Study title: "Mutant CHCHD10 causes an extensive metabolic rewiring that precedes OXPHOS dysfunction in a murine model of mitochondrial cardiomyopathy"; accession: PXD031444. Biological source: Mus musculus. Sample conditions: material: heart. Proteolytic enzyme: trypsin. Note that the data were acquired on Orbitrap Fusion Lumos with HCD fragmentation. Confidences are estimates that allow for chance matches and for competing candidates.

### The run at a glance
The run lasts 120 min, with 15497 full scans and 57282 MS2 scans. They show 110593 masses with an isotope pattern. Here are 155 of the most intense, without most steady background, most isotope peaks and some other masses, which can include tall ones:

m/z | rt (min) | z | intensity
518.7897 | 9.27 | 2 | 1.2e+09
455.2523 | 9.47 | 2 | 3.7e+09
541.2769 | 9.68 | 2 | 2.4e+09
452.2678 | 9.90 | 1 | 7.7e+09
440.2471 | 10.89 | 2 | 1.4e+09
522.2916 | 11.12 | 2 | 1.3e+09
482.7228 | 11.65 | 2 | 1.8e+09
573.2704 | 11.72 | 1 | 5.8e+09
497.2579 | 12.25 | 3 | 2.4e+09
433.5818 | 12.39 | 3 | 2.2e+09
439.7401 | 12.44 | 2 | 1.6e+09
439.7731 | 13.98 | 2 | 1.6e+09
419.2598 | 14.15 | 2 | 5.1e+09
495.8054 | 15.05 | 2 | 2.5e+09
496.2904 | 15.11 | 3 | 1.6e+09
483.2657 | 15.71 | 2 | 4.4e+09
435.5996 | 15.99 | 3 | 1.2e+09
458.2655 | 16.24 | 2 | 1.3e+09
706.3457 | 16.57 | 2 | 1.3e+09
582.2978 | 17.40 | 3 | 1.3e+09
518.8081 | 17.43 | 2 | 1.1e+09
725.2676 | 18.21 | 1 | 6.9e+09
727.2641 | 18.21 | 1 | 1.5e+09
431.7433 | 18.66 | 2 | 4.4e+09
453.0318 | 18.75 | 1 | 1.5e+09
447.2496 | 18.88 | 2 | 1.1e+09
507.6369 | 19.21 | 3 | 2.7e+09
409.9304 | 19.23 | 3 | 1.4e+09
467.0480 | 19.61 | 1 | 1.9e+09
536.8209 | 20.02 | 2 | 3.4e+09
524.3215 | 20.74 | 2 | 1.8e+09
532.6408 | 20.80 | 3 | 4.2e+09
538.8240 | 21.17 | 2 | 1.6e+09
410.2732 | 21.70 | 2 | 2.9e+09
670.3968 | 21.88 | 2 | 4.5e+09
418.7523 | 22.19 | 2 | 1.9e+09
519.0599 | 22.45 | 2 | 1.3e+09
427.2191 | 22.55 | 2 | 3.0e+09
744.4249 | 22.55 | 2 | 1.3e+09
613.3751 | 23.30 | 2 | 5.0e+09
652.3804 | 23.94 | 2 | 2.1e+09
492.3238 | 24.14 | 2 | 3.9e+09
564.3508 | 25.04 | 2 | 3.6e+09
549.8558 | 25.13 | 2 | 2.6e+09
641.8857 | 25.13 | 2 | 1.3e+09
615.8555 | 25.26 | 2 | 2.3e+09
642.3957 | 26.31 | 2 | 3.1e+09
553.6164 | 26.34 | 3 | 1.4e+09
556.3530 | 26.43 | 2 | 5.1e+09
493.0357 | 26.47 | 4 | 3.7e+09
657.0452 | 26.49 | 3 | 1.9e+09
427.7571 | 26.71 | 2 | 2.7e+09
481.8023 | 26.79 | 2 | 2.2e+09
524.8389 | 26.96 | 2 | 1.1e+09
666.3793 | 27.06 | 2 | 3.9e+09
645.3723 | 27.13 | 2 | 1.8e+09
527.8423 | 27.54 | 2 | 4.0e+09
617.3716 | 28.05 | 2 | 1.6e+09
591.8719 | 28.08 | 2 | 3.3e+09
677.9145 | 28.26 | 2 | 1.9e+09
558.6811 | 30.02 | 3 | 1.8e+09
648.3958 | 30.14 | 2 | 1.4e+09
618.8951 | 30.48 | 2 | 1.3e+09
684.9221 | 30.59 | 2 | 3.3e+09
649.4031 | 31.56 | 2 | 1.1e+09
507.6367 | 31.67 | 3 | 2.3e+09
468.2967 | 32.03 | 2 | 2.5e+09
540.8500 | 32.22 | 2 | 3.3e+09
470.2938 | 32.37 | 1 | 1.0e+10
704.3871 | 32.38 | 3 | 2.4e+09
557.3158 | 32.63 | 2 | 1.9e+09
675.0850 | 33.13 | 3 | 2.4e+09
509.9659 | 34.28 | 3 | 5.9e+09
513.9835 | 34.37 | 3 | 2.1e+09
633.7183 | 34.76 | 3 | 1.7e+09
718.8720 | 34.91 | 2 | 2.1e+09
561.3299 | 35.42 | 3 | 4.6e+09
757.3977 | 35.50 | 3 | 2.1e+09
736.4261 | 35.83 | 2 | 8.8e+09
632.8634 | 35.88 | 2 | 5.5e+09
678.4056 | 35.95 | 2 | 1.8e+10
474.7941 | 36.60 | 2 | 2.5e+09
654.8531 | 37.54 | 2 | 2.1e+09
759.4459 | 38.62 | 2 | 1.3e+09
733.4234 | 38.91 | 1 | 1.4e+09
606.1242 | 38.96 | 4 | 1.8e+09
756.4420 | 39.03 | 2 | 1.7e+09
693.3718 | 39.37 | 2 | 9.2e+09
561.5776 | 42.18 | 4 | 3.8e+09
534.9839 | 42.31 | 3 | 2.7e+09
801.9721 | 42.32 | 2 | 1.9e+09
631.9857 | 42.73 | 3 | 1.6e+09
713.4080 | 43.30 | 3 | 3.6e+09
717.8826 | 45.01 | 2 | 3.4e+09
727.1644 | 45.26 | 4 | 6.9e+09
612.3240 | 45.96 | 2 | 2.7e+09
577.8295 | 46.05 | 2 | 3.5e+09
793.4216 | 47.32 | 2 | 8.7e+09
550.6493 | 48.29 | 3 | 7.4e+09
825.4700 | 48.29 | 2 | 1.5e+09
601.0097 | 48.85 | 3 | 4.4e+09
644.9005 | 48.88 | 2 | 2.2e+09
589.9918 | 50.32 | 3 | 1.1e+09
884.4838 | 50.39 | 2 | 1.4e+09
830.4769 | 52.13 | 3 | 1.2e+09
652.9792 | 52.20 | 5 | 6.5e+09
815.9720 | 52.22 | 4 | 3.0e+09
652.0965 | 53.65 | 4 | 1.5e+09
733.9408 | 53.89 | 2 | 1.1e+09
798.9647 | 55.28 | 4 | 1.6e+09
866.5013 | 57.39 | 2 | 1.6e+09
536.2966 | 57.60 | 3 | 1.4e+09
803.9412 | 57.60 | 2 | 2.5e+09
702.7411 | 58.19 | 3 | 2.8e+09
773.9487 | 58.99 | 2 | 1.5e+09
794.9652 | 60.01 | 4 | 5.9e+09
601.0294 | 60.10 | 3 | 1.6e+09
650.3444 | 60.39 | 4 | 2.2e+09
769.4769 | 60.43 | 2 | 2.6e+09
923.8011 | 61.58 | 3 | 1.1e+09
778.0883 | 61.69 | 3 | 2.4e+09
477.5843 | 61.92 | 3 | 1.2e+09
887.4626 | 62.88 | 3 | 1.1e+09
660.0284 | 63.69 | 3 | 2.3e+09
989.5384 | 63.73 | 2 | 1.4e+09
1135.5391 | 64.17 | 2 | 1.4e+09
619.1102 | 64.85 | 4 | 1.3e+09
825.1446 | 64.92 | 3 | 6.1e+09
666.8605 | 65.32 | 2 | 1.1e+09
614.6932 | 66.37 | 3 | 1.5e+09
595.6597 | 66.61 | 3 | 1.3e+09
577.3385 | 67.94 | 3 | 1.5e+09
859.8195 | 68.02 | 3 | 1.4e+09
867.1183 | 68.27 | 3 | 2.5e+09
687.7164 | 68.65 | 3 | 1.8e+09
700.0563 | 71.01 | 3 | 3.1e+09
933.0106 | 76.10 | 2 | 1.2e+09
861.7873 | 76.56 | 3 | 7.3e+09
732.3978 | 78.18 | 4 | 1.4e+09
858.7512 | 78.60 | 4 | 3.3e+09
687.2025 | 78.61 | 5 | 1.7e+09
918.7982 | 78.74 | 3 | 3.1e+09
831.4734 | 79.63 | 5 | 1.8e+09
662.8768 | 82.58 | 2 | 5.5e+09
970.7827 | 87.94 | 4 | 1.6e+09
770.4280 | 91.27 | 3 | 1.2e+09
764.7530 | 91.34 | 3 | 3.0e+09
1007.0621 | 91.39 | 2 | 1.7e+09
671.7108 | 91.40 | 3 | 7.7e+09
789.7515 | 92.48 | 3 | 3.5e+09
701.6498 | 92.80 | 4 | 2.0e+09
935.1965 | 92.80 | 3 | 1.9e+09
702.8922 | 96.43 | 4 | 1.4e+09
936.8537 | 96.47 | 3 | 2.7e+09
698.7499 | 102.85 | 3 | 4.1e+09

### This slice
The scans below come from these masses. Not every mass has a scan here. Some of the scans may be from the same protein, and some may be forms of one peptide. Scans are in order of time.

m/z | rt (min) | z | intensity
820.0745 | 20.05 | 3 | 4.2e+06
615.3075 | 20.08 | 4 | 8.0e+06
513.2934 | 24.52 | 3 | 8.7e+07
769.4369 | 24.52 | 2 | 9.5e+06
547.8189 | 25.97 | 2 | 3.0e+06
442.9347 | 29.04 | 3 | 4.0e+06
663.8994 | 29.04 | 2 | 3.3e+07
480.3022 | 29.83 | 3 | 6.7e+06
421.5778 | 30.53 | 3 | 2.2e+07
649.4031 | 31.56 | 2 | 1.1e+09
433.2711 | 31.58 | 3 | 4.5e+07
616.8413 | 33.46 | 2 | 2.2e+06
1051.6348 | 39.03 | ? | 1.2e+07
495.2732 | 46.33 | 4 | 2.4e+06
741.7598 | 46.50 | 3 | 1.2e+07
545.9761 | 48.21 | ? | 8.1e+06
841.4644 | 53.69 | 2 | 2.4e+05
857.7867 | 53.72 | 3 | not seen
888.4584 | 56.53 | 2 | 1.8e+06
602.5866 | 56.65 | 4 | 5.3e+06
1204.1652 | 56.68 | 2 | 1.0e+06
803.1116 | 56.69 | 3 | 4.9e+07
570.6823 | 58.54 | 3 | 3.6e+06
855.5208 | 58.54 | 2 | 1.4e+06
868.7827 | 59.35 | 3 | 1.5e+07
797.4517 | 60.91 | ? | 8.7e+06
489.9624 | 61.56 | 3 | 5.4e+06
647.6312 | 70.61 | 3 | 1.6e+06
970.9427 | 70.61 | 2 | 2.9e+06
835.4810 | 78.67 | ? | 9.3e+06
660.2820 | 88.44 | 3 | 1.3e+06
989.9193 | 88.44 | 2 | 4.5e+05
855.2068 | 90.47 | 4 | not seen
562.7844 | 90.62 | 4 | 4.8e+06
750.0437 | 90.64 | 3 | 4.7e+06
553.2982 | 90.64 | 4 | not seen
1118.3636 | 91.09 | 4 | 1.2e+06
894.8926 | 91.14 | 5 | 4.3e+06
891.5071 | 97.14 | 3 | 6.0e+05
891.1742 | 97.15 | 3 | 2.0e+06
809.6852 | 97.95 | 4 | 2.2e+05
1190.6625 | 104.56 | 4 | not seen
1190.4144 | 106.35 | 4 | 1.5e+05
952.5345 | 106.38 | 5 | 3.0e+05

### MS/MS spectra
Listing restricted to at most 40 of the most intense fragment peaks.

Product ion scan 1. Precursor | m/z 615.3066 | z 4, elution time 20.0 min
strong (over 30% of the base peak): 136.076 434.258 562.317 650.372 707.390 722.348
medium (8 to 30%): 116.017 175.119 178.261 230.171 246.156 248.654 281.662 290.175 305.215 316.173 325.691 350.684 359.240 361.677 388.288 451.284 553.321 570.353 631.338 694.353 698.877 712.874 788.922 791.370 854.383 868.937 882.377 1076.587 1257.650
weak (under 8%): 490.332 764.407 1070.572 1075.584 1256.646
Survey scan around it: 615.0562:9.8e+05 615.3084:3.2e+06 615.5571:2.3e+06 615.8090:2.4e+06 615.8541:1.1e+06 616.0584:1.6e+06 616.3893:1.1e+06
Best match: [+304.2071]-EQC[+57.0215]C[+57.0215]YNC[+57.0215]GK[+304.2071]PGHLAR 0.99
Source protein: CCHC-type zinc finger nucleic acid binding protein (Cnbp, P53996)
Peak labels: 175.119 y1, 246.156 y2, 359.240 y3, 248.654 y4^2, 553.321 y5, 650.372 y6, 325.691 y6^2, 570.353 y8^2, 707.390 y10^2, 788.922 y11^2, 868.937 y12^2, 434.258 b1, 562.317 b2, 722.348 b3, 882.377 b4, 698.877 y10-NH3^2, 694.353 a3, 854.383 a4, 490.332 internal GK[+304.2071], 764.407 internal NC[+57.0215]GK[+304.2071], 136.076 Y immonium, 305.215 whole tag

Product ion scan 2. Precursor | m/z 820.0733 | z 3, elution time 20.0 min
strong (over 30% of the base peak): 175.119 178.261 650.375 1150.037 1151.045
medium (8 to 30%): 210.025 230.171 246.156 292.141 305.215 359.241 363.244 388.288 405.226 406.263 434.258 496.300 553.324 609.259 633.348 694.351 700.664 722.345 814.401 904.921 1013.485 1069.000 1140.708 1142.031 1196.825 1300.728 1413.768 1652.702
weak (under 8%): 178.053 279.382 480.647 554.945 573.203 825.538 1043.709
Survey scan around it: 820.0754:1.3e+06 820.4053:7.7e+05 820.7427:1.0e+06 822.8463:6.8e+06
The same neutral mass as scan 1, in a different charge state and at about the same time. The peaks in common include scan 1's b1, b3, y1, y2, y3, y5 and y6.
Best match: [+304.2071]-EQC[+57.0215]C[+57.0215]YNC[+57.0215]GK[+304.2071]PGHLAR 0.99
Source protein: CCHC-type zinc finger nucleic acid binding protein (Cnbp, P53996)
Peak labels: 175.119 y1, 246.156 y2, 359.241 y3, 496.300 y4, 553.324 y5, 650.375 y6, 1413.768 y10, 434.258 b1, 722.345 b3, 904.921 b9^2, 633.348 y6-NH3, 406.263 a1, 694.351 a3, 814.401 prec-NH3^3, 292.141 internal PGH, 405.226 internal PGHL, 305.215 whole tag

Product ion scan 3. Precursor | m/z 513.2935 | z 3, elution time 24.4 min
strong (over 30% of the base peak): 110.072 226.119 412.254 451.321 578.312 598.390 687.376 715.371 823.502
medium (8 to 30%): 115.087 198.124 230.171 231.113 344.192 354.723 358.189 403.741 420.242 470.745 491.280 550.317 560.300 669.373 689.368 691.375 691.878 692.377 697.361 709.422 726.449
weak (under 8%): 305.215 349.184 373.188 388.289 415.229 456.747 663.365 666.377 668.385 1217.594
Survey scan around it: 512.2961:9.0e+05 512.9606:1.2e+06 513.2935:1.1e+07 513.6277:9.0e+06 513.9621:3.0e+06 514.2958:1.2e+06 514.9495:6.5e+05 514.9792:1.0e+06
Best match: [+304.2071]-DASHPQFK[+304.2071] 0.99
Source protein: Isochorismatase domain-containing protein 2A (Isoc2a, P85094)
Peak labels: 451.321 y1, 598.390 y2, 726.449 y3, 823.502 y4, 412.254 y4^2, 420.242 b1, 491.280 b2, 578.312 b3, 715.371 b4, 358.189 b4^2, 470.745 b6^2, 709.422 y3-NH3, 403.741 y4-NH3^2, 560.300 b3-H2O, 697.361 b4-H2O, 349.184 b4-H2O^2, 550.317 a3, 687.376 a4, 198.124 internal PQ-CO, 226.119 internal PQ, 373.188 internal PQF, 110.072 H immonium, 305.215 whole tag

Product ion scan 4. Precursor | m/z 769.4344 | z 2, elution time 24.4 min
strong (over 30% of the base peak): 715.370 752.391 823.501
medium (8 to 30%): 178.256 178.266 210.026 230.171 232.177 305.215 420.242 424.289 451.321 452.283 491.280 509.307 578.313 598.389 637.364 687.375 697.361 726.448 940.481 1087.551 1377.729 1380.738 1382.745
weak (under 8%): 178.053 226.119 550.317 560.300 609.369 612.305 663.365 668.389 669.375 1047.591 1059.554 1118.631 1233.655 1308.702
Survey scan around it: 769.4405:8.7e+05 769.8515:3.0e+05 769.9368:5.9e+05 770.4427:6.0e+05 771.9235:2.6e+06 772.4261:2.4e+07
The same neutral mass as scan 3, in a different charge state and at about the same time. The peaks in common include that scan's b1, b2, b3, b4, y1, y2, y3 and y4.
Best match: [+304.2071]-DASHPQFK[+304.2071] 0.99
Source protein: Isochorismatase domain-containing protein 2A (Isoc2a, P85094)
Peak labels: 451.321 y1, 598.389 y2, 726.448 y3, 823.501 y4, 1047.591 y6, 1118.631 y7, 420.242 b1, 491.280 b2, 578.313 b3, 715.370 b4, 940.481 b6, 1087.551 b7, 560.300 b3-H2O, 697.361 b4-H2O, 550.317 a3, 687.375 a4, 1059.554 a7, 226.119 internal PQ, 305.215 whole tag

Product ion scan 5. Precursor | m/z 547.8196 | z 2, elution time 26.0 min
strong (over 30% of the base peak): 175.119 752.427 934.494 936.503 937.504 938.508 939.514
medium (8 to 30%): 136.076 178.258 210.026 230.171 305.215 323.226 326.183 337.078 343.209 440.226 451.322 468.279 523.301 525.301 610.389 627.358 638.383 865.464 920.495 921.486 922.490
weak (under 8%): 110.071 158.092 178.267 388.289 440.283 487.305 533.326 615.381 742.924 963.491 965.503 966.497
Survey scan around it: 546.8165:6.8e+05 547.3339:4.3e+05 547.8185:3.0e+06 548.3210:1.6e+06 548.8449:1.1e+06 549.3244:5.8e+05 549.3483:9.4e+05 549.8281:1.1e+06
Best match: [+304.2071]-YGINPAR 0.98
Source protein: von Willebrand factor A domain-containing protein 8 (Vwa8, Q8CC88)
Peak labels: 175.119 y1, 343.209 y3, 627.358 y6, 468.279 b1, 525.301 b2, 638.383 b3, 752.427 b4, 158.092 y1-NH3, 326.183 y3-NH3, 440.226 y4-NH3, 440.283 a1, 610.389 a3, 136.076 Y immonium, 305.215 whole tag

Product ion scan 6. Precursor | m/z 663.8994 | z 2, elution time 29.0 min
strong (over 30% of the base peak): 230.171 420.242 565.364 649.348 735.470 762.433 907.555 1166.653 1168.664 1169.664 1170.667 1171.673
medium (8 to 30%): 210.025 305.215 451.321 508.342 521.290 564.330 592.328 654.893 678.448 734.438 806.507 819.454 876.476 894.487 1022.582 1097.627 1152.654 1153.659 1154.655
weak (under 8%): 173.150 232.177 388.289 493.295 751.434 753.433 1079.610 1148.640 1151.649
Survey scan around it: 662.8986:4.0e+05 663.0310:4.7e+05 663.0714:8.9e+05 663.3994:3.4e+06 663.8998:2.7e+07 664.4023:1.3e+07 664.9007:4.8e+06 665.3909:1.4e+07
Best match: [+304.2071]-DTAGLGGK[+304.2071] 0.99
Source protein: von Willebrand factor A domain-containing protein 8 (Vwa8, Q8CC88)
Peak labels: 451.321 y1, 508.342 y2, 565.364 y3, 678.448 y4, 735.470 y5, 806.507 y6, 907.555 y7, 420.242 b1, 521.290 b2, 592.328 b3, 649.348 b4, 762.433 b5, 819.454 b6, 876.476 b7, 493.295 a2, 564.330 a3, 734.438 a5, 654.893 prec-H2O^2, 305.215 whole tag

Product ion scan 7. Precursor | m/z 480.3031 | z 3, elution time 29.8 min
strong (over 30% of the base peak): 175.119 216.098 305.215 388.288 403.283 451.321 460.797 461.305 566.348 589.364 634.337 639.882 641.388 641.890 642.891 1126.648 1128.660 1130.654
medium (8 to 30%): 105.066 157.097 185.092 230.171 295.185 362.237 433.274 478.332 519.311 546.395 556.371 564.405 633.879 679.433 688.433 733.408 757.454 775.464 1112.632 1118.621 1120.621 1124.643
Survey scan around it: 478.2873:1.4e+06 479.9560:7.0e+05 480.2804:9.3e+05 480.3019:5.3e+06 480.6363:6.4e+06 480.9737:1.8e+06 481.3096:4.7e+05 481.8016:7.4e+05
Best match: [+304.2071]-VDDVVK[+304.2071]R 0.95
Source protein: Small ribosomal subunit protein uS15m (Mrps15, Q9DC71)
Peak labels: 175.119 y1, 403.283 y4^2, 460.797 y5^2, 519.311 b2, 634.337 b3, 733.408 b4, 305.215 whole tag

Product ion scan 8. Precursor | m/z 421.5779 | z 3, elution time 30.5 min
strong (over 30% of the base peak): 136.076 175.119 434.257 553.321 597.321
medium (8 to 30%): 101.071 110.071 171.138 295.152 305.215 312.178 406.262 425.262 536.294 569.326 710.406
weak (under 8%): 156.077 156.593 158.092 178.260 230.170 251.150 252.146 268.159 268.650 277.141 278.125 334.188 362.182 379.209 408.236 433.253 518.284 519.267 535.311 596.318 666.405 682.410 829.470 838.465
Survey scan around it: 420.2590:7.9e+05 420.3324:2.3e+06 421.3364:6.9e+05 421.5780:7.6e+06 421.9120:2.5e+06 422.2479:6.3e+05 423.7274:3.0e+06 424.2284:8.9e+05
Best match: [+304.2071]-EYIQLHR 0.99
Source protein: von Willebrand factor A domain-containing protein 8 (Vwa8, Q8CC88)
Peak labels: 175.119 y1, 312.178 y2, 156.593 y2^2, 425.262 y3, 553.321 y4, 666.405 y5, 829.470 y6, 434.257 b1, 597.321 b2, 710.406 b3, 838.465 b4, 158.092 y1-NH3, 295.152 y2-NH3, 408.236 y3-NH3, 535.311 y4-H2O, 536.294 y4-NH3, 268.650 y4-NH3^2, 406.262 a1, 569.326 a2, 682.410 a3, 251.150 internal LH, 379.209 internal QLH, 101.071 Q immonium, 110.071 H immonium, 136.076 Y immonium, 305.215 whole tag

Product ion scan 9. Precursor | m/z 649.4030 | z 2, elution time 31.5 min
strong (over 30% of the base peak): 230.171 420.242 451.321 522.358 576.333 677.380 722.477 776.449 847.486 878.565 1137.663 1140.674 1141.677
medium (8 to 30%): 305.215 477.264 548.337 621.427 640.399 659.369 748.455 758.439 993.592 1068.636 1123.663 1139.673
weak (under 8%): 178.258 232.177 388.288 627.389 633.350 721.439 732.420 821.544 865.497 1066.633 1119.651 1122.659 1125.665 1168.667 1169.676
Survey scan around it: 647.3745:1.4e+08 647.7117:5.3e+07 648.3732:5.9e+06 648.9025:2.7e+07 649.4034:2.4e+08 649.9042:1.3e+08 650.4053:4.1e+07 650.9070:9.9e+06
Best match: [+304.2071]-DGVTVAK[+304.2071] 0.99
Source protein: 60 kDa heat shock protein, mitochondrial (Hspd1, P63038)
Peak labels: 451.321 y1, 522.358 y2, 621.427 y3, 722.477 y4, 821.544 y5, 878.565 y6, 420.242 b1, 477.264 b2, 576.333 b3, 677.380 b4, 776.449 b5, 847.486 b6, 659.369 b4-H2O, 758.439 b5-H2O, 548.337 a3, 748.455 a5, 640.399 prec-H2O^2, 305.215 whole tag

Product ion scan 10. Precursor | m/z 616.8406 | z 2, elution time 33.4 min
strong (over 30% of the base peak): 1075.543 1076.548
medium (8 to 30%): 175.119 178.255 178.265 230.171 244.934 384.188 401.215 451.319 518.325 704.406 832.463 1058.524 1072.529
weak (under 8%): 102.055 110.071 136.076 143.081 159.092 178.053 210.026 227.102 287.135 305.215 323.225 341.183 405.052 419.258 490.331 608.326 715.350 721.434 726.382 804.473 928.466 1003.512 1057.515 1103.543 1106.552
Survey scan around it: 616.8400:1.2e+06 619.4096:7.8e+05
Best match: [+304.2071]-NVWQPER 0.98
Source protein: Epsilon-sarcoglycan (Sgce, O70258)
Peak labels: 175.119 y1, 401.215 y3, 715.350 y5, 419.258 b1, 518.325 b2, 704.406 b3, 832.463 b4, 287.135 y2-NH3, 384.188 y3-NH3, 490.331 a2, 804.473 a4, 608.326 prec-NH3^2, 102.055 E immonium, 159.092 W immonium, 305.215 whole tag

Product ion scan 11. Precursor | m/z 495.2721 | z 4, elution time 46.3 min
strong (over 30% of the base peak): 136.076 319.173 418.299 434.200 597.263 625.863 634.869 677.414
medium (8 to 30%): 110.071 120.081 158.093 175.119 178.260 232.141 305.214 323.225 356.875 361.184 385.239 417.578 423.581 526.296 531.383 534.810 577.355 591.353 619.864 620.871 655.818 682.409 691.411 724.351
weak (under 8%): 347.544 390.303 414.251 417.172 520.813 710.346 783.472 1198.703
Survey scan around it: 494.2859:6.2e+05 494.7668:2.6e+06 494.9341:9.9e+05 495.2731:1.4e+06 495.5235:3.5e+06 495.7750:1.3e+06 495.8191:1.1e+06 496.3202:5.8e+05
Best match: [+304.2071]-LIHDRELSLYDGSR 0.99
Source protein: von Willebrand factor A domain-containing protein 8 (Vwa8, Q8CC88)
Peak labels: 175.119 y1, 319.173 y3, 434.200 y4, 597.263 y5, 710.346 y6, 655.818 y11^2, 724.351 y12^2, 418.299 b1, 531.383 b2, 783.472 b4, 534.810 b6^2, 356.875 b6^3, 591.353 b7^2, 634.869 b8^2, 423.581 b8^3, 691.411 b9^2, 158.093 y1-NH3, 417.172 y4-NH3, 526.296 b6-NH3^2, 625.863 b8-H2O^2, 682.409 b9-H2O^2, 390.303 a1, 110.071 H immonium, 136.076 Y immonium, 305.214 whole tag

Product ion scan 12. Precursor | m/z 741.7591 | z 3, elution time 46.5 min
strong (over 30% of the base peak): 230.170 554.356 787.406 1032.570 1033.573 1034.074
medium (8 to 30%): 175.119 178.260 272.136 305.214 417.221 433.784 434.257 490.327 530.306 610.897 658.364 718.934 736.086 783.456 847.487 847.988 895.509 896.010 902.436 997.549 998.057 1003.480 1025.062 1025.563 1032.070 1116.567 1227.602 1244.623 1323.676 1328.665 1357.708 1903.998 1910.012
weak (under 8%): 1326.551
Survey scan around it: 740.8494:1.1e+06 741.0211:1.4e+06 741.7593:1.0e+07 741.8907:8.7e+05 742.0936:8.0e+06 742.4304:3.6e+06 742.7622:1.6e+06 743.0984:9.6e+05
Best match: [+304.2071]-EK[+304.2071]LQLTDEQLQNR 0.99
Source protein: von Willebrand factor A domain-containing protein 8 (Vwa8, Q8CC88)
Peak labels: 175.119 y1, 417.221 y3, 530.306 y4, 658.364 y5, 787.406 y6, 902.436 y7, 1003.480 y8, 1116.567 y9, 1244.623 y10, 1357.708 y11, 895.509 y12^2, 434.257 b1, 433.784 b2^2, 490.327 b3^2, 554.356 b4^2, 610.897 b5^2, 718.934 b7^2, 783.456 b8^2, 847.487 b9^2, 272.136 y2-NH3, 1227.602 y10-NH3, 736.086 prec-NH3^3, 305.214 whole tag, 847.988 b9^2 iso1, 896.010 y12^2 iso1

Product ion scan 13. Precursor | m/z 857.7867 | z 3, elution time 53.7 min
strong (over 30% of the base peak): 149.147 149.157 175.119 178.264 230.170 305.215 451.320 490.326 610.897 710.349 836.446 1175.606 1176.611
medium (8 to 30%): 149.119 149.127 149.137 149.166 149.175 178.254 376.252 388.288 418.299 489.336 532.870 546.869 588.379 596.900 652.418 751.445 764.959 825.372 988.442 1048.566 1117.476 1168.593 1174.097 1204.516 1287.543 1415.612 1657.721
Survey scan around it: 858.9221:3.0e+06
Best match: [+304.2071]-LK[+304.2071]EIQM[+15.9949]SEYDAATYER 0.90
Source protein: von Willebrand factor A domain-containing protein 8 (Vwa8, Q8CC88)
Peak labels: 175.119 y1, 710.349 y6, 825.372 y7, 988.442 y8, 1117.476 y9, 1204.516 y10, 418.299 b1, 490.326 b3^2, 546.869 b4^2, 610.897 b5^2, 1287.543 y11-CH4SO, 1415.612 y12-CH4SO, 836.446 prec-CH4SO^3, 305.215 whole tag

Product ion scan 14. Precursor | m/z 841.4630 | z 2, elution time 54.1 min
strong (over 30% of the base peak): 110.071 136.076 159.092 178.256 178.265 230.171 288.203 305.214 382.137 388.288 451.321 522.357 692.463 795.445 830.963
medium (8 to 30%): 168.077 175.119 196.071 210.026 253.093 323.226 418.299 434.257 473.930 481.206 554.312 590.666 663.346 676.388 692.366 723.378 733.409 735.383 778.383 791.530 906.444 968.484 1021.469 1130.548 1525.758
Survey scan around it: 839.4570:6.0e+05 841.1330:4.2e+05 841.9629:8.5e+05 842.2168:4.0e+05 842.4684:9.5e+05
Best match: unassigned

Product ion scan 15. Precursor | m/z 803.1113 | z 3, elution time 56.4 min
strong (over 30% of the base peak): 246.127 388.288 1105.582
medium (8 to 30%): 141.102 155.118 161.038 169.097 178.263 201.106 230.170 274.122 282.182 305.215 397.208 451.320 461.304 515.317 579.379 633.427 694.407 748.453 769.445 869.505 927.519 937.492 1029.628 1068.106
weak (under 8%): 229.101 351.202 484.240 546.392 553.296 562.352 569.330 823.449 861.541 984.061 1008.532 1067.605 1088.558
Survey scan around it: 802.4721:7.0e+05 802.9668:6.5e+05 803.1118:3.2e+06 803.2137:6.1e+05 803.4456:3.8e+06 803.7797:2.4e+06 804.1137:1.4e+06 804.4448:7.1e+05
Best match: C[+57.0215]IPALDSLK[+304.2071]PANEDQK[+304.2071] 0.99
Source protein: 60 kDa heat shock protein, mitochondrial (Hspd1, P63038)
Peak labels: 451.320 y1, 579.379 y2, 694.407 y3, 823.449 y4, 937.492 y5, 1008.532 y6, 1105.582 y7, 553.296 y7^2, 769.445 y8^2, 869.505 y10^2, 1067.605 y14^2, 274.122 b2, 562.352 y2-NH3, 1088.558 y7-NH3, 246.127 a2, 141.102 internal PA-CO, 169.097 internal PA, 282.182 internal IPA, 397.208 internal PALD, 484.240 internal PALDS, 546.392 internal LK[+304.2071], 633.427 internal SLK[+304.2071], 748.453 internal DSLK[+304.2071], 305.215 whole tag, 1068.106 y14^2 iso1

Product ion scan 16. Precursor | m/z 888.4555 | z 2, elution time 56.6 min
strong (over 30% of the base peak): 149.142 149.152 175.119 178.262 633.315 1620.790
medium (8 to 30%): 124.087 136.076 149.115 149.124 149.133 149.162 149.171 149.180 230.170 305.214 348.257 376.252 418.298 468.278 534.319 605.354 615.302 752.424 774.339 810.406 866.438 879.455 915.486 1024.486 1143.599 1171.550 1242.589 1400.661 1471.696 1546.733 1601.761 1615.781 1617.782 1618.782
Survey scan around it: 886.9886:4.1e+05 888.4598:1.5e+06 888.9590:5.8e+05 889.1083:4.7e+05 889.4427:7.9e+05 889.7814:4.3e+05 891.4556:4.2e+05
Best match: [+304.2071]-AGTAFYIDQC[+57.0215]AVR 0.99
Source protein: von Willebrand factor A domain-containing protein 8 (Vwa8, Q8CC88)
Peak labels: 175.119 y1, 633.315 y5, 1024.486 y8, 1171.550 y9, 1242.589 y10, 1400.661 y12, 376.252 b1, 534.319 b3, 605.354 b4, 752.424 b5, 915.486 b6, 1143.599 b8, 348.257 a1, 879.455 prec-H2O^2, 136.076 Y immonium, 305.214 whole tag

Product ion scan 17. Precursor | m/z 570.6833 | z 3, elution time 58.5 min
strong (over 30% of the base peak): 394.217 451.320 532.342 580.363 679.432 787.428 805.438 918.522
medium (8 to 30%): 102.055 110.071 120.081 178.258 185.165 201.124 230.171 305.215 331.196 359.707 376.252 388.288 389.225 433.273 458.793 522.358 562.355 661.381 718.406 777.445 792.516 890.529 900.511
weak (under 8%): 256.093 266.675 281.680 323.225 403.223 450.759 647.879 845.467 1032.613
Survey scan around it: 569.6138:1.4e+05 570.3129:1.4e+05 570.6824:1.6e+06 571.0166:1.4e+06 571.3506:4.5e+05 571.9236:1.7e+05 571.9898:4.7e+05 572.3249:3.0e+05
Best match: [+304.2071]-AGVEGSLIVEK[+304.2071] 0.99
Source protein: 60 kDa heat shock protein, mitochondrial (Hspd1, P63038)
Peak labels: 451.320 y1, 580.363 y2, 679.432 y3, 792.516 y4, 376.252 b1, 433.273 b2, 532.342 b3, 661.381 b4, 718.406 b5, 805.438 b6, 918.522 b7, 562.355 y2-H2O, 281.680 y2-H2O^2, 787.428 b6-H2O, 900.511 b7-H2O, 777.445 a6, 890.529 a7, 201.124 internal SL, 102.055 E immonium, 305.215 whole tag

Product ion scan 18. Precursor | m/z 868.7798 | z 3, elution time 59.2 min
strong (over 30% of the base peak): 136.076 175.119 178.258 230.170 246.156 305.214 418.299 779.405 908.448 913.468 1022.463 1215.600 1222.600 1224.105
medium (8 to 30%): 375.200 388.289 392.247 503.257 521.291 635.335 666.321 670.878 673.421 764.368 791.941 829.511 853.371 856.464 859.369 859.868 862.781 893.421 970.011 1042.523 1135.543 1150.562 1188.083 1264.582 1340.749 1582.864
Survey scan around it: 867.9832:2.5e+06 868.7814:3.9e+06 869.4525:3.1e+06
Best match: [+304.2071]-SENEEELEK[+304.2071]ELYQEAR 0.99
Source protein: Metaxin-1 (Mtx1, P47802)
Peak labels: 175.119 y1, 246.156 y2, 375.200 y3, 503.257 y4, 666.321 y5, 779.405 y6, 908.448 y7, 1340.749 y8, 670.878 y8^2, 1582.864 y10, 791.941 y10^2, 856.464 y11^2, 1042.523 y14^2, 392.247 b1, 521.291 b2, 635.335 b3, 764.368 b4, 893.421 b5, 1022.463 b6, 1135.543 b7, 1264.582 b8, 913.468 b10^2, 970.011 b11^2, 862.781 prec-H2O^3, 136.076 Y immonium, 305.214 whole tag

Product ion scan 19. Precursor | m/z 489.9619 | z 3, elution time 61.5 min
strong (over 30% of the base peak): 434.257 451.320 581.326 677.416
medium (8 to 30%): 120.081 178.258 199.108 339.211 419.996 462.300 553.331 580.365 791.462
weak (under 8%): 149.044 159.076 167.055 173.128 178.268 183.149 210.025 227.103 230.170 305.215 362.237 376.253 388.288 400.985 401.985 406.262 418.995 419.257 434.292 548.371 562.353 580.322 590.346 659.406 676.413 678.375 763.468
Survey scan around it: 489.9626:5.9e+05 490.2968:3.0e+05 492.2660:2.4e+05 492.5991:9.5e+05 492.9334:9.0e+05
Best match: [+304.2071]-EFPLPEK[+304.2071] 0.98
Source protein: von Willebrand factor A domain-containing protein 8 (Vwa8, Q8CC88)
Peak labels: 451.320 y1, 580.365 y2, 677.416 y3, 339.211 y3^2, 434.257 b1, 581.326 b2, 678.375 b3, 791.462 b4, 434.292 y1-NH3, 562.353 y2-H2O, 659.406 y3-H2O, 406.262 a1, 553.331 a2, 763.468 a4, 199.108 internal PE-CO, 227.103 internal PE, 120.081 F immonium, 305.215 whole tag

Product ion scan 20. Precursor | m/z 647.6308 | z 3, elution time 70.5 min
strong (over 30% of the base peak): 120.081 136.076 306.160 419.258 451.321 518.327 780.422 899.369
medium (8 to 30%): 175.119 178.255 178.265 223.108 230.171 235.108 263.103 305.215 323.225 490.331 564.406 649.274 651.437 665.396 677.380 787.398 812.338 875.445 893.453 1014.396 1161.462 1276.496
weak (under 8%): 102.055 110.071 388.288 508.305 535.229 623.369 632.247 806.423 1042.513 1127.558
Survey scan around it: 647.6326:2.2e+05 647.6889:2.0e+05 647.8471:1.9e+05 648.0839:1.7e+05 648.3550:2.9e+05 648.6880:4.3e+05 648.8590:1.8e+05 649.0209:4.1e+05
Best match: [+304.2071]-NVFDFDSYNNDMR 0.99
Source protein: von Willebrand factor A domain-containing protein 8 (Vwa8, Q8CC88)
Peak labels: 175.119 y1, 306.160 y2, 535.229 y4, 649.274 y5, 812.338 y6, 899.369 y7, 1014.396 y8, 1161.462 y9, 1276.496 y10, 419.258 b1, 518.327 b2, 665.396 b3, 780.422 b4, 1042.513 b6, 632.247 y5-NH3, 490.331 a2, 235.108 internal FD-CO, 263.103 internal FD, 120.081 F immonium, 136.076 Y immonium, 305.215 whole tag

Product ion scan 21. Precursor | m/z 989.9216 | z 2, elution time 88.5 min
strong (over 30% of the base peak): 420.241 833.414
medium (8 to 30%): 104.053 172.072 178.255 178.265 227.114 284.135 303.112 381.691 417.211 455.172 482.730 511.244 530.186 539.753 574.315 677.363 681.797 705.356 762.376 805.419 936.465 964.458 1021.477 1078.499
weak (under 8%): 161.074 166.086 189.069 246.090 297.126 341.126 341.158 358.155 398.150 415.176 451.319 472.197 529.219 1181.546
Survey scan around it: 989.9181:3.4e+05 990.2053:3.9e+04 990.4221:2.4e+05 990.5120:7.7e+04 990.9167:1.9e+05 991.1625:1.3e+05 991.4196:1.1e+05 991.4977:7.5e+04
Best match: [+304.2071]-DPGMGAMGGMGGGMGGGMF 0.99
Source protein: 60 kDa heat shock protein, mitochondrial (Hspd1, P63038)
Peak labels: 166.086 y1, 297.126 y2, 420.241 b1, 574.315 b3, 705.356 b4, 762.376 b5, 833.414 b6, 964.458 b7, 1021.477 b8, 1078.499 b9, 677.363 a4, 805.419 a6, 936.465 a7, 161.074 internal GM-CO, 172.072 internal GGG, 189.069 internal GM, 246.090 internal GMG, 303.112 internal GGMG, 104.053 M immonium

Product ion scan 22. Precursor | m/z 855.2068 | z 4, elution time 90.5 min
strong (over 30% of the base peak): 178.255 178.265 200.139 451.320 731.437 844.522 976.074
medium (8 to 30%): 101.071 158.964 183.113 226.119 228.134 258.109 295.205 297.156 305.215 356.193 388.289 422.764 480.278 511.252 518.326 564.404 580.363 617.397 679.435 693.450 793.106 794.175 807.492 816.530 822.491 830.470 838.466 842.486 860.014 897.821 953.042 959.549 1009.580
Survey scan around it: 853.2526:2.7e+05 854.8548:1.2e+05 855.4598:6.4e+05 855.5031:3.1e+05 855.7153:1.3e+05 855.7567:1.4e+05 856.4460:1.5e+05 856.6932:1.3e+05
Best match: no peptide assigned

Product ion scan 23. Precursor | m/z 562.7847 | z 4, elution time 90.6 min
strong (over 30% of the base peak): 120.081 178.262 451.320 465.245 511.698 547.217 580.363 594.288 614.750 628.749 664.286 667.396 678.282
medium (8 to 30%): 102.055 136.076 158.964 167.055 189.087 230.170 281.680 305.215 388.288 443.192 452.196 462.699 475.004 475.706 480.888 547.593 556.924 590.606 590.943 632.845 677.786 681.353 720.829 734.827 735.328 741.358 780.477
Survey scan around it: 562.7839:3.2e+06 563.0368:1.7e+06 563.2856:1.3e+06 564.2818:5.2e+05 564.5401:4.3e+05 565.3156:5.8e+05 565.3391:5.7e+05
Best match: [+304.2071]-C[+57.0215]EFQDAYVLLSEK[+304.2071] with a calcium ion in place of two protons (+37.947 Da); the site is not settled 0.90
Source protein: 60 kDa heat shock protein, mitochondrial (Hspd1, P63038)
Peak labels: 451.320 y1, 580.363 y2, 667.396 y3, 780.477 y4, 465.245 b1, 594.288 b2, 741.358 b3, 281.680 y2-H2O^2, 681.353 y9-H2O^2, 102.055 E immonium, 120.081 F immonium, 136.076 Y immonium, 305.215 whole tag

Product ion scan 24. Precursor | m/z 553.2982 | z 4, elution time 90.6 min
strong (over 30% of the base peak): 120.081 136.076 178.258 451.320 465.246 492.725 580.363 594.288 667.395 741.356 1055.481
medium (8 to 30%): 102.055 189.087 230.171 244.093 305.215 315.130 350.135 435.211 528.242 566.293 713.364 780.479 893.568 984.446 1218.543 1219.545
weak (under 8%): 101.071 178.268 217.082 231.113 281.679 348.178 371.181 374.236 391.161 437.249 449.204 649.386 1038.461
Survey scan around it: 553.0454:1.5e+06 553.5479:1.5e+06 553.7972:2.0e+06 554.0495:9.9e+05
Relative to scan 23, the neutral mass is about 37.95 Da lighter. Shared peaks include scan 23's b1, b2, b3, y1, y2, y3 and y4.
Best match: [+304.2071]-C[+57.0215]EFQDAYVLLSEK[+304.2071] 0.99
Source protein: 60 kDa heat shock protein, mitochondrial (Hspd1, P63038)
Peak labels: 451.320 y1, 580.363 y2, 667.395 y3, 780.479 y4, 893.568 y5, 465.246 b1, 594.288 b2, 741.356 b3, 984.446 b5, 1055.481 b6, 1218.543 b7, 281.679 y2-H2O^2, 649.386 y3-H2O, 1038.461 b6-NH3, 437.249 a1, 566.293 a2, 713.364 a3, 189.087 internal SE-CO, 217.082 internal SE, 244.093 internal QD, 315.130 internal QDA, 350.135 internal DAY, 391.161 internal FQD, 449.204 internal DAYV, 101.071 Q immonium, 102.055 E immonium, 120.081 F immonium, 136.076 Y immonium, 305.215 whole tag, 1219.545 b7 iso1

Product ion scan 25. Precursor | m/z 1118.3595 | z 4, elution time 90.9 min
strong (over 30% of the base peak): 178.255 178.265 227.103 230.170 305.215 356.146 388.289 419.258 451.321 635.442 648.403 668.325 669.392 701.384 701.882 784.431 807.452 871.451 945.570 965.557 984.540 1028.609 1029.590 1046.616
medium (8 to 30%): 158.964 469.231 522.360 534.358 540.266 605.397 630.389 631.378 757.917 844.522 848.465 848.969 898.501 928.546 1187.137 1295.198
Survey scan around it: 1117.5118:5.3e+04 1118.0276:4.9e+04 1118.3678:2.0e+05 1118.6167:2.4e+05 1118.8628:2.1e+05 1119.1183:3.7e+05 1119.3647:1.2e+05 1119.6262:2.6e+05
Best match: QSK[+304.2071]PVTTPEEIAQVATISANGDK[+304.2071]DIGNIISDAM[+15.9949]K[+304.2071] 0.90
Source protein: 60 kDa heat shock protein, mitochondrial (Hspd1, P63038)
Peak labels: 451.321 y1, 669.392 y3, 784.431 y4, 871.451 y5, 984.540 y6, 1187.137 y17^2, 648.403 b3, 844.522 b5, 945.570 b6, 1046.616 b7, 701.384 b10^2, 757.917 b11^2, 534.358 y2-CH4SO, 605.397 y3-CH4SO, 807.452 y5-CH4SO, 630.389 b3-H2O, 631.378 b3-NH3, 928.546 b6-NH3, 1028.609 b7-H2O, 1029.590 b7-NH3, 848.465 b13-H2O^2, 848.969 b13-NH3^2, 898.501 b14-NH3^2, 227.103 internal PE, 356.146 internal PEE, 469.231 internal PEEI, 540.266 internal PEEIA, 668.325 internal PEEIAQ, 305.215 whole tag, 701.882 b10^2 iso1

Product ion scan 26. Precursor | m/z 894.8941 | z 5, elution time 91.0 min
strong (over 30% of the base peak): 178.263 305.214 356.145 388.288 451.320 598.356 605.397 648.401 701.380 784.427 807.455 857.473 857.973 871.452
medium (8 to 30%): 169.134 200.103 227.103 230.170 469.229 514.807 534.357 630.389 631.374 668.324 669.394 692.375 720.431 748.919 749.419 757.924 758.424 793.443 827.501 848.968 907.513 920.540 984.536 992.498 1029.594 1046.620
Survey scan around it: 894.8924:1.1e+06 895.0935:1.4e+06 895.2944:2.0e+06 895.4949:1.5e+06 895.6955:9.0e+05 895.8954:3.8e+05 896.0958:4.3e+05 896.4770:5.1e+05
The same neutral mass as scan 25, at another charge and at about the same time. Shared peaks include scan 25's b7, b10^2, b11^2, y1, y3, y4, y5 and y6.
Best match: QSK[+304.2071]PVTTPEEIAQVATISANGDK[+304.2071]DIGNIISDAM[+15.9949]K[+304.2071] 0.90
Source protein: 60 kDa heat shock protein, mitochondrial (Hspd1, P63038)
Peak labels: 451.320 y1, 598.356 y2, 669.394 y3, 784.427 y4, 871.452 y5, 984.536 y6, 648.401 b3, 1046.620 b7, 701.380 b10^2, 757.924 b11^2, 793.443 b12^2, 857.473 b13^2, 534.357 y2-CH4SO, 605.397 y3-CH4SO, 807.455 y5-CH4SO, 920.540 y6-CH4SO, 630.389 b3-H2O, 631.374 b3-NH3, 827.501 b5-NH3, 1029.594 b7-NH3, 514.807 b7-H2O^2, 692.375 b10-H2O^2, 748.919 b11-H2O^2, 200.103 internal AQ, 227.103 internal PE, 356.145 internal PEE, 469.229 internal PEEI, 668.324 internal PEEIAQ, 305.214 whole tag, 749.419 b11-H2O^2 iso1, 758.424 b11^2 iso1, 857.973 b13^2 iso1

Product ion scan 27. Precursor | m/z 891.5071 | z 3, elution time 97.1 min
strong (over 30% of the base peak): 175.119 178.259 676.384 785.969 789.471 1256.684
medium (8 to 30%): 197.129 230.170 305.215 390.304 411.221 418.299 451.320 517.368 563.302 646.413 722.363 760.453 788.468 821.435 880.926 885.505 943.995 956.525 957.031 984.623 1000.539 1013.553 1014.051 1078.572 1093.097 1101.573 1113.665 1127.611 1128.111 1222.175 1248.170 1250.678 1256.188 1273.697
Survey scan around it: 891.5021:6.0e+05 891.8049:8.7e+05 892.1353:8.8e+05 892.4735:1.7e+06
Best match: [+304.2071]-IVENPEDSRTLEAQIIALTVR picked at isotope +1 0.99
Source protein: Small ribosomal subunit protein uS15m (Mrps15, Q9DC71)
Peak labels: 175.119 y1, 984.623 y9, 1113.665 y10, 785.969 y14^2, 956.525 y17^2, 1013.553 y18^2, 1127.611 y20^2, 418.299 b1, 517.368 b2, 646.413 b3, 760.453 b4, 1101.573 b7, 943.995 b14^2, 1000.539 b15^2, 390.304 a1, 305.215 whole tag, 957.031 y17^2 iso1, 1014.051 y18^2 iso1, 1128.111 y20^2 iso1

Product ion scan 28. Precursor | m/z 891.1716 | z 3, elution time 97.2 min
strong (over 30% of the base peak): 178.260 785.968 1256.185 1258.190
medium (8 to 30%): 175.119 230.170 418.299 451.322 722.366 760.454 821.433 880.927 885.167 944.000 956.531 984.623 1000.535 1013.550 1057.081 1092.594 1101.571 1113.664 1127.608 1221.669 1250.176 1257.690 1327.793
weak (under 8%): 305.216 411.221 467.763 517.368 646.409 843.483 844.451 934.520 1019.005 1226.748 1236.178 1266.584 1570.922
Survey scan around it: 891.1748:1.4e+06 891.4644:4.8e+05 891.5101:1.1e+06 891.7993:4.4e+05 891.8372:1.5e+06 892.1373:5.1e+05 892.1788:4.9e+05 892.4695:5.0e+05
Best match: [+304.2071]-IVENPEDSRTLEAQIIALTVR 0.99
Source protein: Small ribosomal subunit protein uS15m (Mrps15, Q9DC71)
Peak labels: 175.119 y1, 984.623 y9, 1113.664 y10, 1226.748 y11, 1327.793 y12, 1570.922 y14, 785.968 y14^2, 843.483 y15^2, 956.531 y17^2, 1013.550 y18^2, 1127.608 y20^2, 418.299 b1, 517.368 b2, 646.409 b3, 760.454 b4, 1101.571 b7, 844.451 b12^2, 944.000 b14^2, 1000.535 b15^2, 1057.081 b16^2, 1092.594 b17^2, 885.167 prec-H2O^3, 305.216 whole tag

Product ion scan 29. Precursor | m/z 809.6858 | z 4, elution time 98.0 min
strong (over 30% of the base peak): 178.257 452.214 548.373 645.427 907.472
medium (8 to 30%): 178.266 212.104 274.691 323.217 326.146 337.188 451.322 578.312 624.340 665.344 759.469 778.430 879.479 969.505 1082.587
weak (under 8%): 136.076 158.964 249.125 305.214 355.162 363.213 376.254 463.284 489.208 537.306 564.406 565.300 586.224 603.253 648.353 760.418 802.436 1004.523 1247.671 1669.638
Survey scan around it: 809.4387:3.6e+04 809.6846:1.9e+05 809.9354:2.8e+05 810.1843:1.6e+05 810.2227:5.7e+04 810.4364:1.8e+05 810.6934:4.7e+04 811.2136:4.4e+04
Best match: [+304.2071]-ASDSLEPPAADLFTGVLPNNYNPPK[+304.2071] 0.99
Source protein: Lysosomal alpha-mannosidase (Man2b1, O09159)
Peak labels: 451.322 y1, 548.373 y2, 274.691 y2^2, 645.427 y3, 323.217 y3^2, 759.469 y4, 1247.671 y8, 624.340 y8^2, 376.254 b1, 463.284 b2, 578.312 b3, 665.344 b4, 778.430 b5, 907.472 b6, 1004.523 b7, 760.418 b5-H2O, 879.479 a6, 212.104 internal PN, 249.125 internal FT, 326.146 internal PNN, 337.188 internal PPAA, 355.162 internal PAAD, 452.214 internal PPAAD, 489.208 internal PNNY, 565.300 internal PPAADL, 603.253 internal PNNYN, 136.076 Y immonium, 305.214 whole tag

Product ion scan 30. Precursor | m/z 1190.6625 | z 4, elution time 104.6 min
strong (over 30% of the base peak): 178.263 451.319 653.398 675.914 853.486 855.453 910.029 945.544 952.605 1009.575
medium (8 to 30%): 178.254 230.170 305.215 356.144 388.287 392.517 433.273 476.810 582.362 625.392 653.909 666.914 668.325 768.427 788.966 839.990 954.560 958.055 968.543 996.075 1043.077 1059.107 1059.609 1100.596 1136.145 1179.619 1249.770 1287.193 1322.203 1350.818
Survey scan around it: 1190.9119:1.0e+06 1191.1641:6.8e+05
Best match: [+304.2071]-QSK[+304.2071]PVTTPEEIAQVATISAN[+0.9840]GDK[+304.2071]DIGNIISDAMK[+304.2071] 0.95
Source protein: 60 kDa heat shock protein, mitochondrial (Hspd1, P63038)
Peak labels: 451.319 y1, 582.362 y2, 653.398 y3, 768.427 y4, 855.453 y5, 968.543 y6, 1043.077 y14^2, 1100.596 y15^2, 1179.619 y17^2, 1322.203 y20^2, 433.273 b1, 952.605 b3, 476.810 b3^2, 1249.770 b6, 625.392 b6^2, 1350.818 b7, 675.914 b7^2, 788.966 b9^2, 853.486 b10^2, 910.029 b11^2, 945.544 b12^2, 1009.575 b13^2, 1059.107 b14^2, 666.914 b7-H2O^2, 1136.145 b16-H2O^2, 356.144 internal PEE, 668.325 internal PEEIAQ, 305.215 whole tag, 1059.609 b14^2 iso1

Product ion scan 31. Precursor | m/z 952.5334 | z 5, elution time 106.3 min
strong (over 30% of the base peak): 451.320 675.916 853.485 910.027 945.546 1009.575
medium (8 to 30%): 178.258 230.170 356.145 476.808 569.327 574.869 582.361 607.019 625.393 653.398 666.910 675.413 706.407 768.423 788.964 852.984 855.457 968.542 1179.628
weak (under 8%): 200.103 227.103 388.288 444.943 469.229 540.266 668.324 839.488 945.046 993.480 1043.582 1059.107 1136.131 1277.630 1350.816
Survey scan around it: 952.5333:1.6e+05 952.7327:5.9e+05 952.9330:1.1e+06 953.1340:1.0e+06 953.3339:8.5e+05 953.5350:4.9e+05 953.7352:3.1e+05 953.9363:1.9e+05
Compared with scan 30, the neutral mass is about 0.99 Da lighter. Recurring here: that scan's b13^2, b14^2, y1, y2, y3, y4, y5 and y6.
Best match: [+304.2071]-QSK[+304.2071]PVTTPEEIAQVATISANGDK[+304.2071]DIGNIISDAMK[+304.2071] 0.90
Source protein: 60 kDa heat shock protein, mitochondrial (Hspd1, P63038)
Peak labels: 451.320 y1, 582.361 y2, 653.398 y3, 768.423 y4, 855.457 y5, 968.542 y6, 476.808 b3^2, 574.869 b5^2, 625.393 b6^2, 1350.816 b7, 675.916 b7^2, 788.964 b9^2, 853.485 b10^2, 910.027 b11^2, 945.546 b12^2, 1009.575 b13^2, 1059.107 b14^2, 666.910 b7-H2O^2, 200.103 internal AQ, 227.103 internal PE, 356.145 internal PEE, 469.229 internal PEEI, 540.266 internal PEEIA, 668.324 internal PEEIAQ

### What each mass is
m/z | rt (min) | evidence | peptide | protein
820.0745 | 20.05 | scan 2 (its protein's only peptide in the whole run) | [+304.2071]-EQC[+57.0215]C[+57.0215]YNC[+57.0215]GK[+304.2071]PGHLAR | Cnbp (rests on one peptide)
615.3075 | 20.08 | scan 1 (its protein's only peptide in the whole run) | [+304.2071]-EQC[+57.0215]C[+57.0215]YNC[+57.0215]GK[+304.2071]PGHLAR | Cnbp (rests on one peptide)
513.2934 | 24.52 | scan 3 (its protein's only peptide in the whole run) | [+304.2071]-DASHPQFK[+304.2071] | Isoc2a (rests on one peptide)
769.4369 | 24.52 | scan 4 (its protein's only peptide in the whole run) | [+304.2071]-DASHPQFK[+304.2071] | Isoc2a (rests on one peptide)
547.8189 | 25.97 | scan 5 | [+304.2071]-YGINPAR | Vwa8
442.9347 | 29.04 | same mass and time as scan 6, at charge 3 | [+304.2071]-DTAGLGGK[+304.2071] | Vwa8
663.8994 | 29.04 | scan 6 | [+304.2071]-DTAGLGGK[+304.2071] | Vwa8
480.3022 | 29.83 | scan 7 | [+304.2071]-VDDVVK[+304.2071]R | Mrps15
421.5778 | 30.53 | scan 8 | [+304.2071]-EYIQLHR | Vwa8
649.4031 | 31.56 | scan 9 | [+304.2071]-DGVTVAK[+304.2071] | Hspd1
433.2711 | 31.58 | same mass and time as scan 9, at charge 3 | [+304.2071]-DGVTVAK[+304.2071] | Hspd1
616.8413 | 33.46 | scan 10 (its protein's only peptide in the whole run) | [+304.2071]-NVWQPER | Sgce (rests on one peptide)
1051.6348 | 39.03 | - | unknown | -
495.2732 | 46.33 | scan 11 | [+304.2071]-LIHDRELSLYDGSR | Vwa8
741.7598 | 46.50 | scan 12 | [+304.2071]-EK[+304.2071]LQLTDEQLQNR | Vwa8
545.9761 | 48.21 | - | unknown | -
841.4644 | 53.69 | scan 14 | unknown | -
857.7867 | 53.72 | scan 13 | [+304.2071]-LK[+304.2071]EIQM[+15.9949]SEYDAATYER | Vwa8
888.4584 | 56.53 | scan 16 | [+304.2071]-AGTAFYIDQC[+57.0215]AVR | Vwa8
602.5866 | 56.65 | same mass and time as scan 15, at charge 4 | C[+57.0215]IPALDSLK[+304.2071]PANEDQK[+304.2071] | Hspd1
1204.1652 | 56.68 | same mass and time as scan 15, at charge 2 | C[+57.0215]IPALDSLK[+304.2071]PANEDQK[+304.2071] | Hspd1
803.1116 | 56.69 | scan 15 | C[+57.0215]IPALDSLK[+304.2071]PANEDQK[+304.2071] | Hspd1
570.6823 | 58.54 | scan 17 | [+304.2071]-AGVEGSLIVEK[+304.2071] | Hspd1
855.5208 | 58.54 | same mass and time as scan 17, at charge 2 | [+304.2071]-AGVEGSLIVEK[+304.2071] | Hspd1
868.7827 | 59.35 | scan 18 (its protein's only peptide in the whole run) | [+304.2071]-SENEEELEK[+304.2071]ELYQEAR | Mtx1 (rests on one peptide)
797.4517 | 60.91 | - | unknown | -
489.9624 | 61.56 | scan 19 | [+304.2071]-EFPLPEK[+304.2071] | Vwa8
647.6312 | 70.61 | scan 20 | [+304.2071]-NVFDFDSYNNDMR | Vwa8
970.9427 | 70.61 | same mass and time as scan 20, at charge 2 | [+304.2071]-NVFDFDSYNNDMR | Vwa8
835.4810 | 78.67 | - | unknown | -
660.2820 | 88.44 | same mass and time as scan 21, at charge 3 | [+304.2071]-DPGMGAMGGMGGGMGGGMF | Hspd1
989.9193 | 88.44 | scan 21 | [+304.2071]-DPGMGAMGGMGGGMGGGMF | Hspd1
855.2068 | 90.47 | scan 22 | unknown | -
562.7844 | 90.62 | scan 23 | [+304.2071]-C[+57.0215]EFQDAYVLLSEK[+304.2071] with a calcium ion in place of two protons (+37.947 Da) (unlocalised) | Hspd1
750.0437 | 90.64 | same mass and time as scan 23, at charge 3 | [+304.2071]-C[+57.0215]EFQDAYVLLSEK[+304.2071] and a calcium ion in place of two protons (+37.947 Da), position not fixed by the fragments | Hspd1
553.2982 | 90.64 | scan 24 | [+304.2071]-C[+57.0215]EFQDAYVLLSEK[+304.2071] | Hspd1
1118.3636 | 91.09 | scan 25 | QSK[+304.2071]PVTTPEEIAQVATISANGDK[+304.2071]DIGNIISDAM[+15.9949]K[+304.2071] | Hspd1
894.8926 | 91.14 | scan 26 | QSK[+304.2071]PVTTPEEIAQVATISANGDK[+304.2071]DIGNIISDAM[+15.9949]K[+304.2071] | Hspd1
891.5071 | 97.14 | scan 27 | [+304.2071]-IVENPEDSRTLEAQIIALTVR picked at isotope +1 | Mrps15
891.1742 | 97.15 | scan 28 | [+304.2071]-IVENPEDSRTLEAQIIALTVR | Mrps15
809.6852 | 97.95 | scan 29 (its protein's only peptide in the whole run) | [+304.2071]-ASDSLEPPAADLFTGVLPNNYNPPK[+304.2071] | Man2b1 (rests on one peptide)
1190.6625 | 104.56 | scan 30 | [+304.2071]-QSK[+304.2071]PVTTPEEIAQVATISAN[+0.9840]GDK[+304.2071]DIGNIISDAMK[+304.2071] | Hspd1
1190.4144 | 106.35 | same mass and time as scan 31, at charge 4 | [+304.2071]-QSK[+304.2071]PVTTPEEIAQVATISANGDK[+304.2071]DIGNIISDAMK[+304.2071] | Hspd1
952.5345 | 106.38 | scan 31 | [+304.2071]-QSK[+304.2071]PVTTPEEIAQVATISANGDK[+304.2071]DIGNIISDAMK[+304.2071] | Hspd1

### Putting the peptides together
- Scans 5, 6, 8, 11, 12, 13, 16, 19 and 20: 9 peptides of von Willebrand factor A domain-containing protein 8 (Vwa8, Q8CC88). These scans cover residues 152-164, 529-542, 554-566, 802-808, 1000-1012, 1038-1044, 1577-1584, 1627-1642 and 1837-1843 of its 1905 residues.
- Scans 7, 27 and 28: 2 peptides of Small ribosomal subunit protein uS15m (Mrps15, Q9DC71). These scans cover residues 86-92 and 116-136 of its 258 residues.
- Scans 9, 15, 17, 21, 23, 24, 25, 26, 30 and 31: 6 peptides of 60 kDa heat shock protein, mitochondrial (Hspd1, P63038). These scans cover residues 76-82, 158-191, 237-249, 447-462, 483-493 and 555-573 of its 573 residues.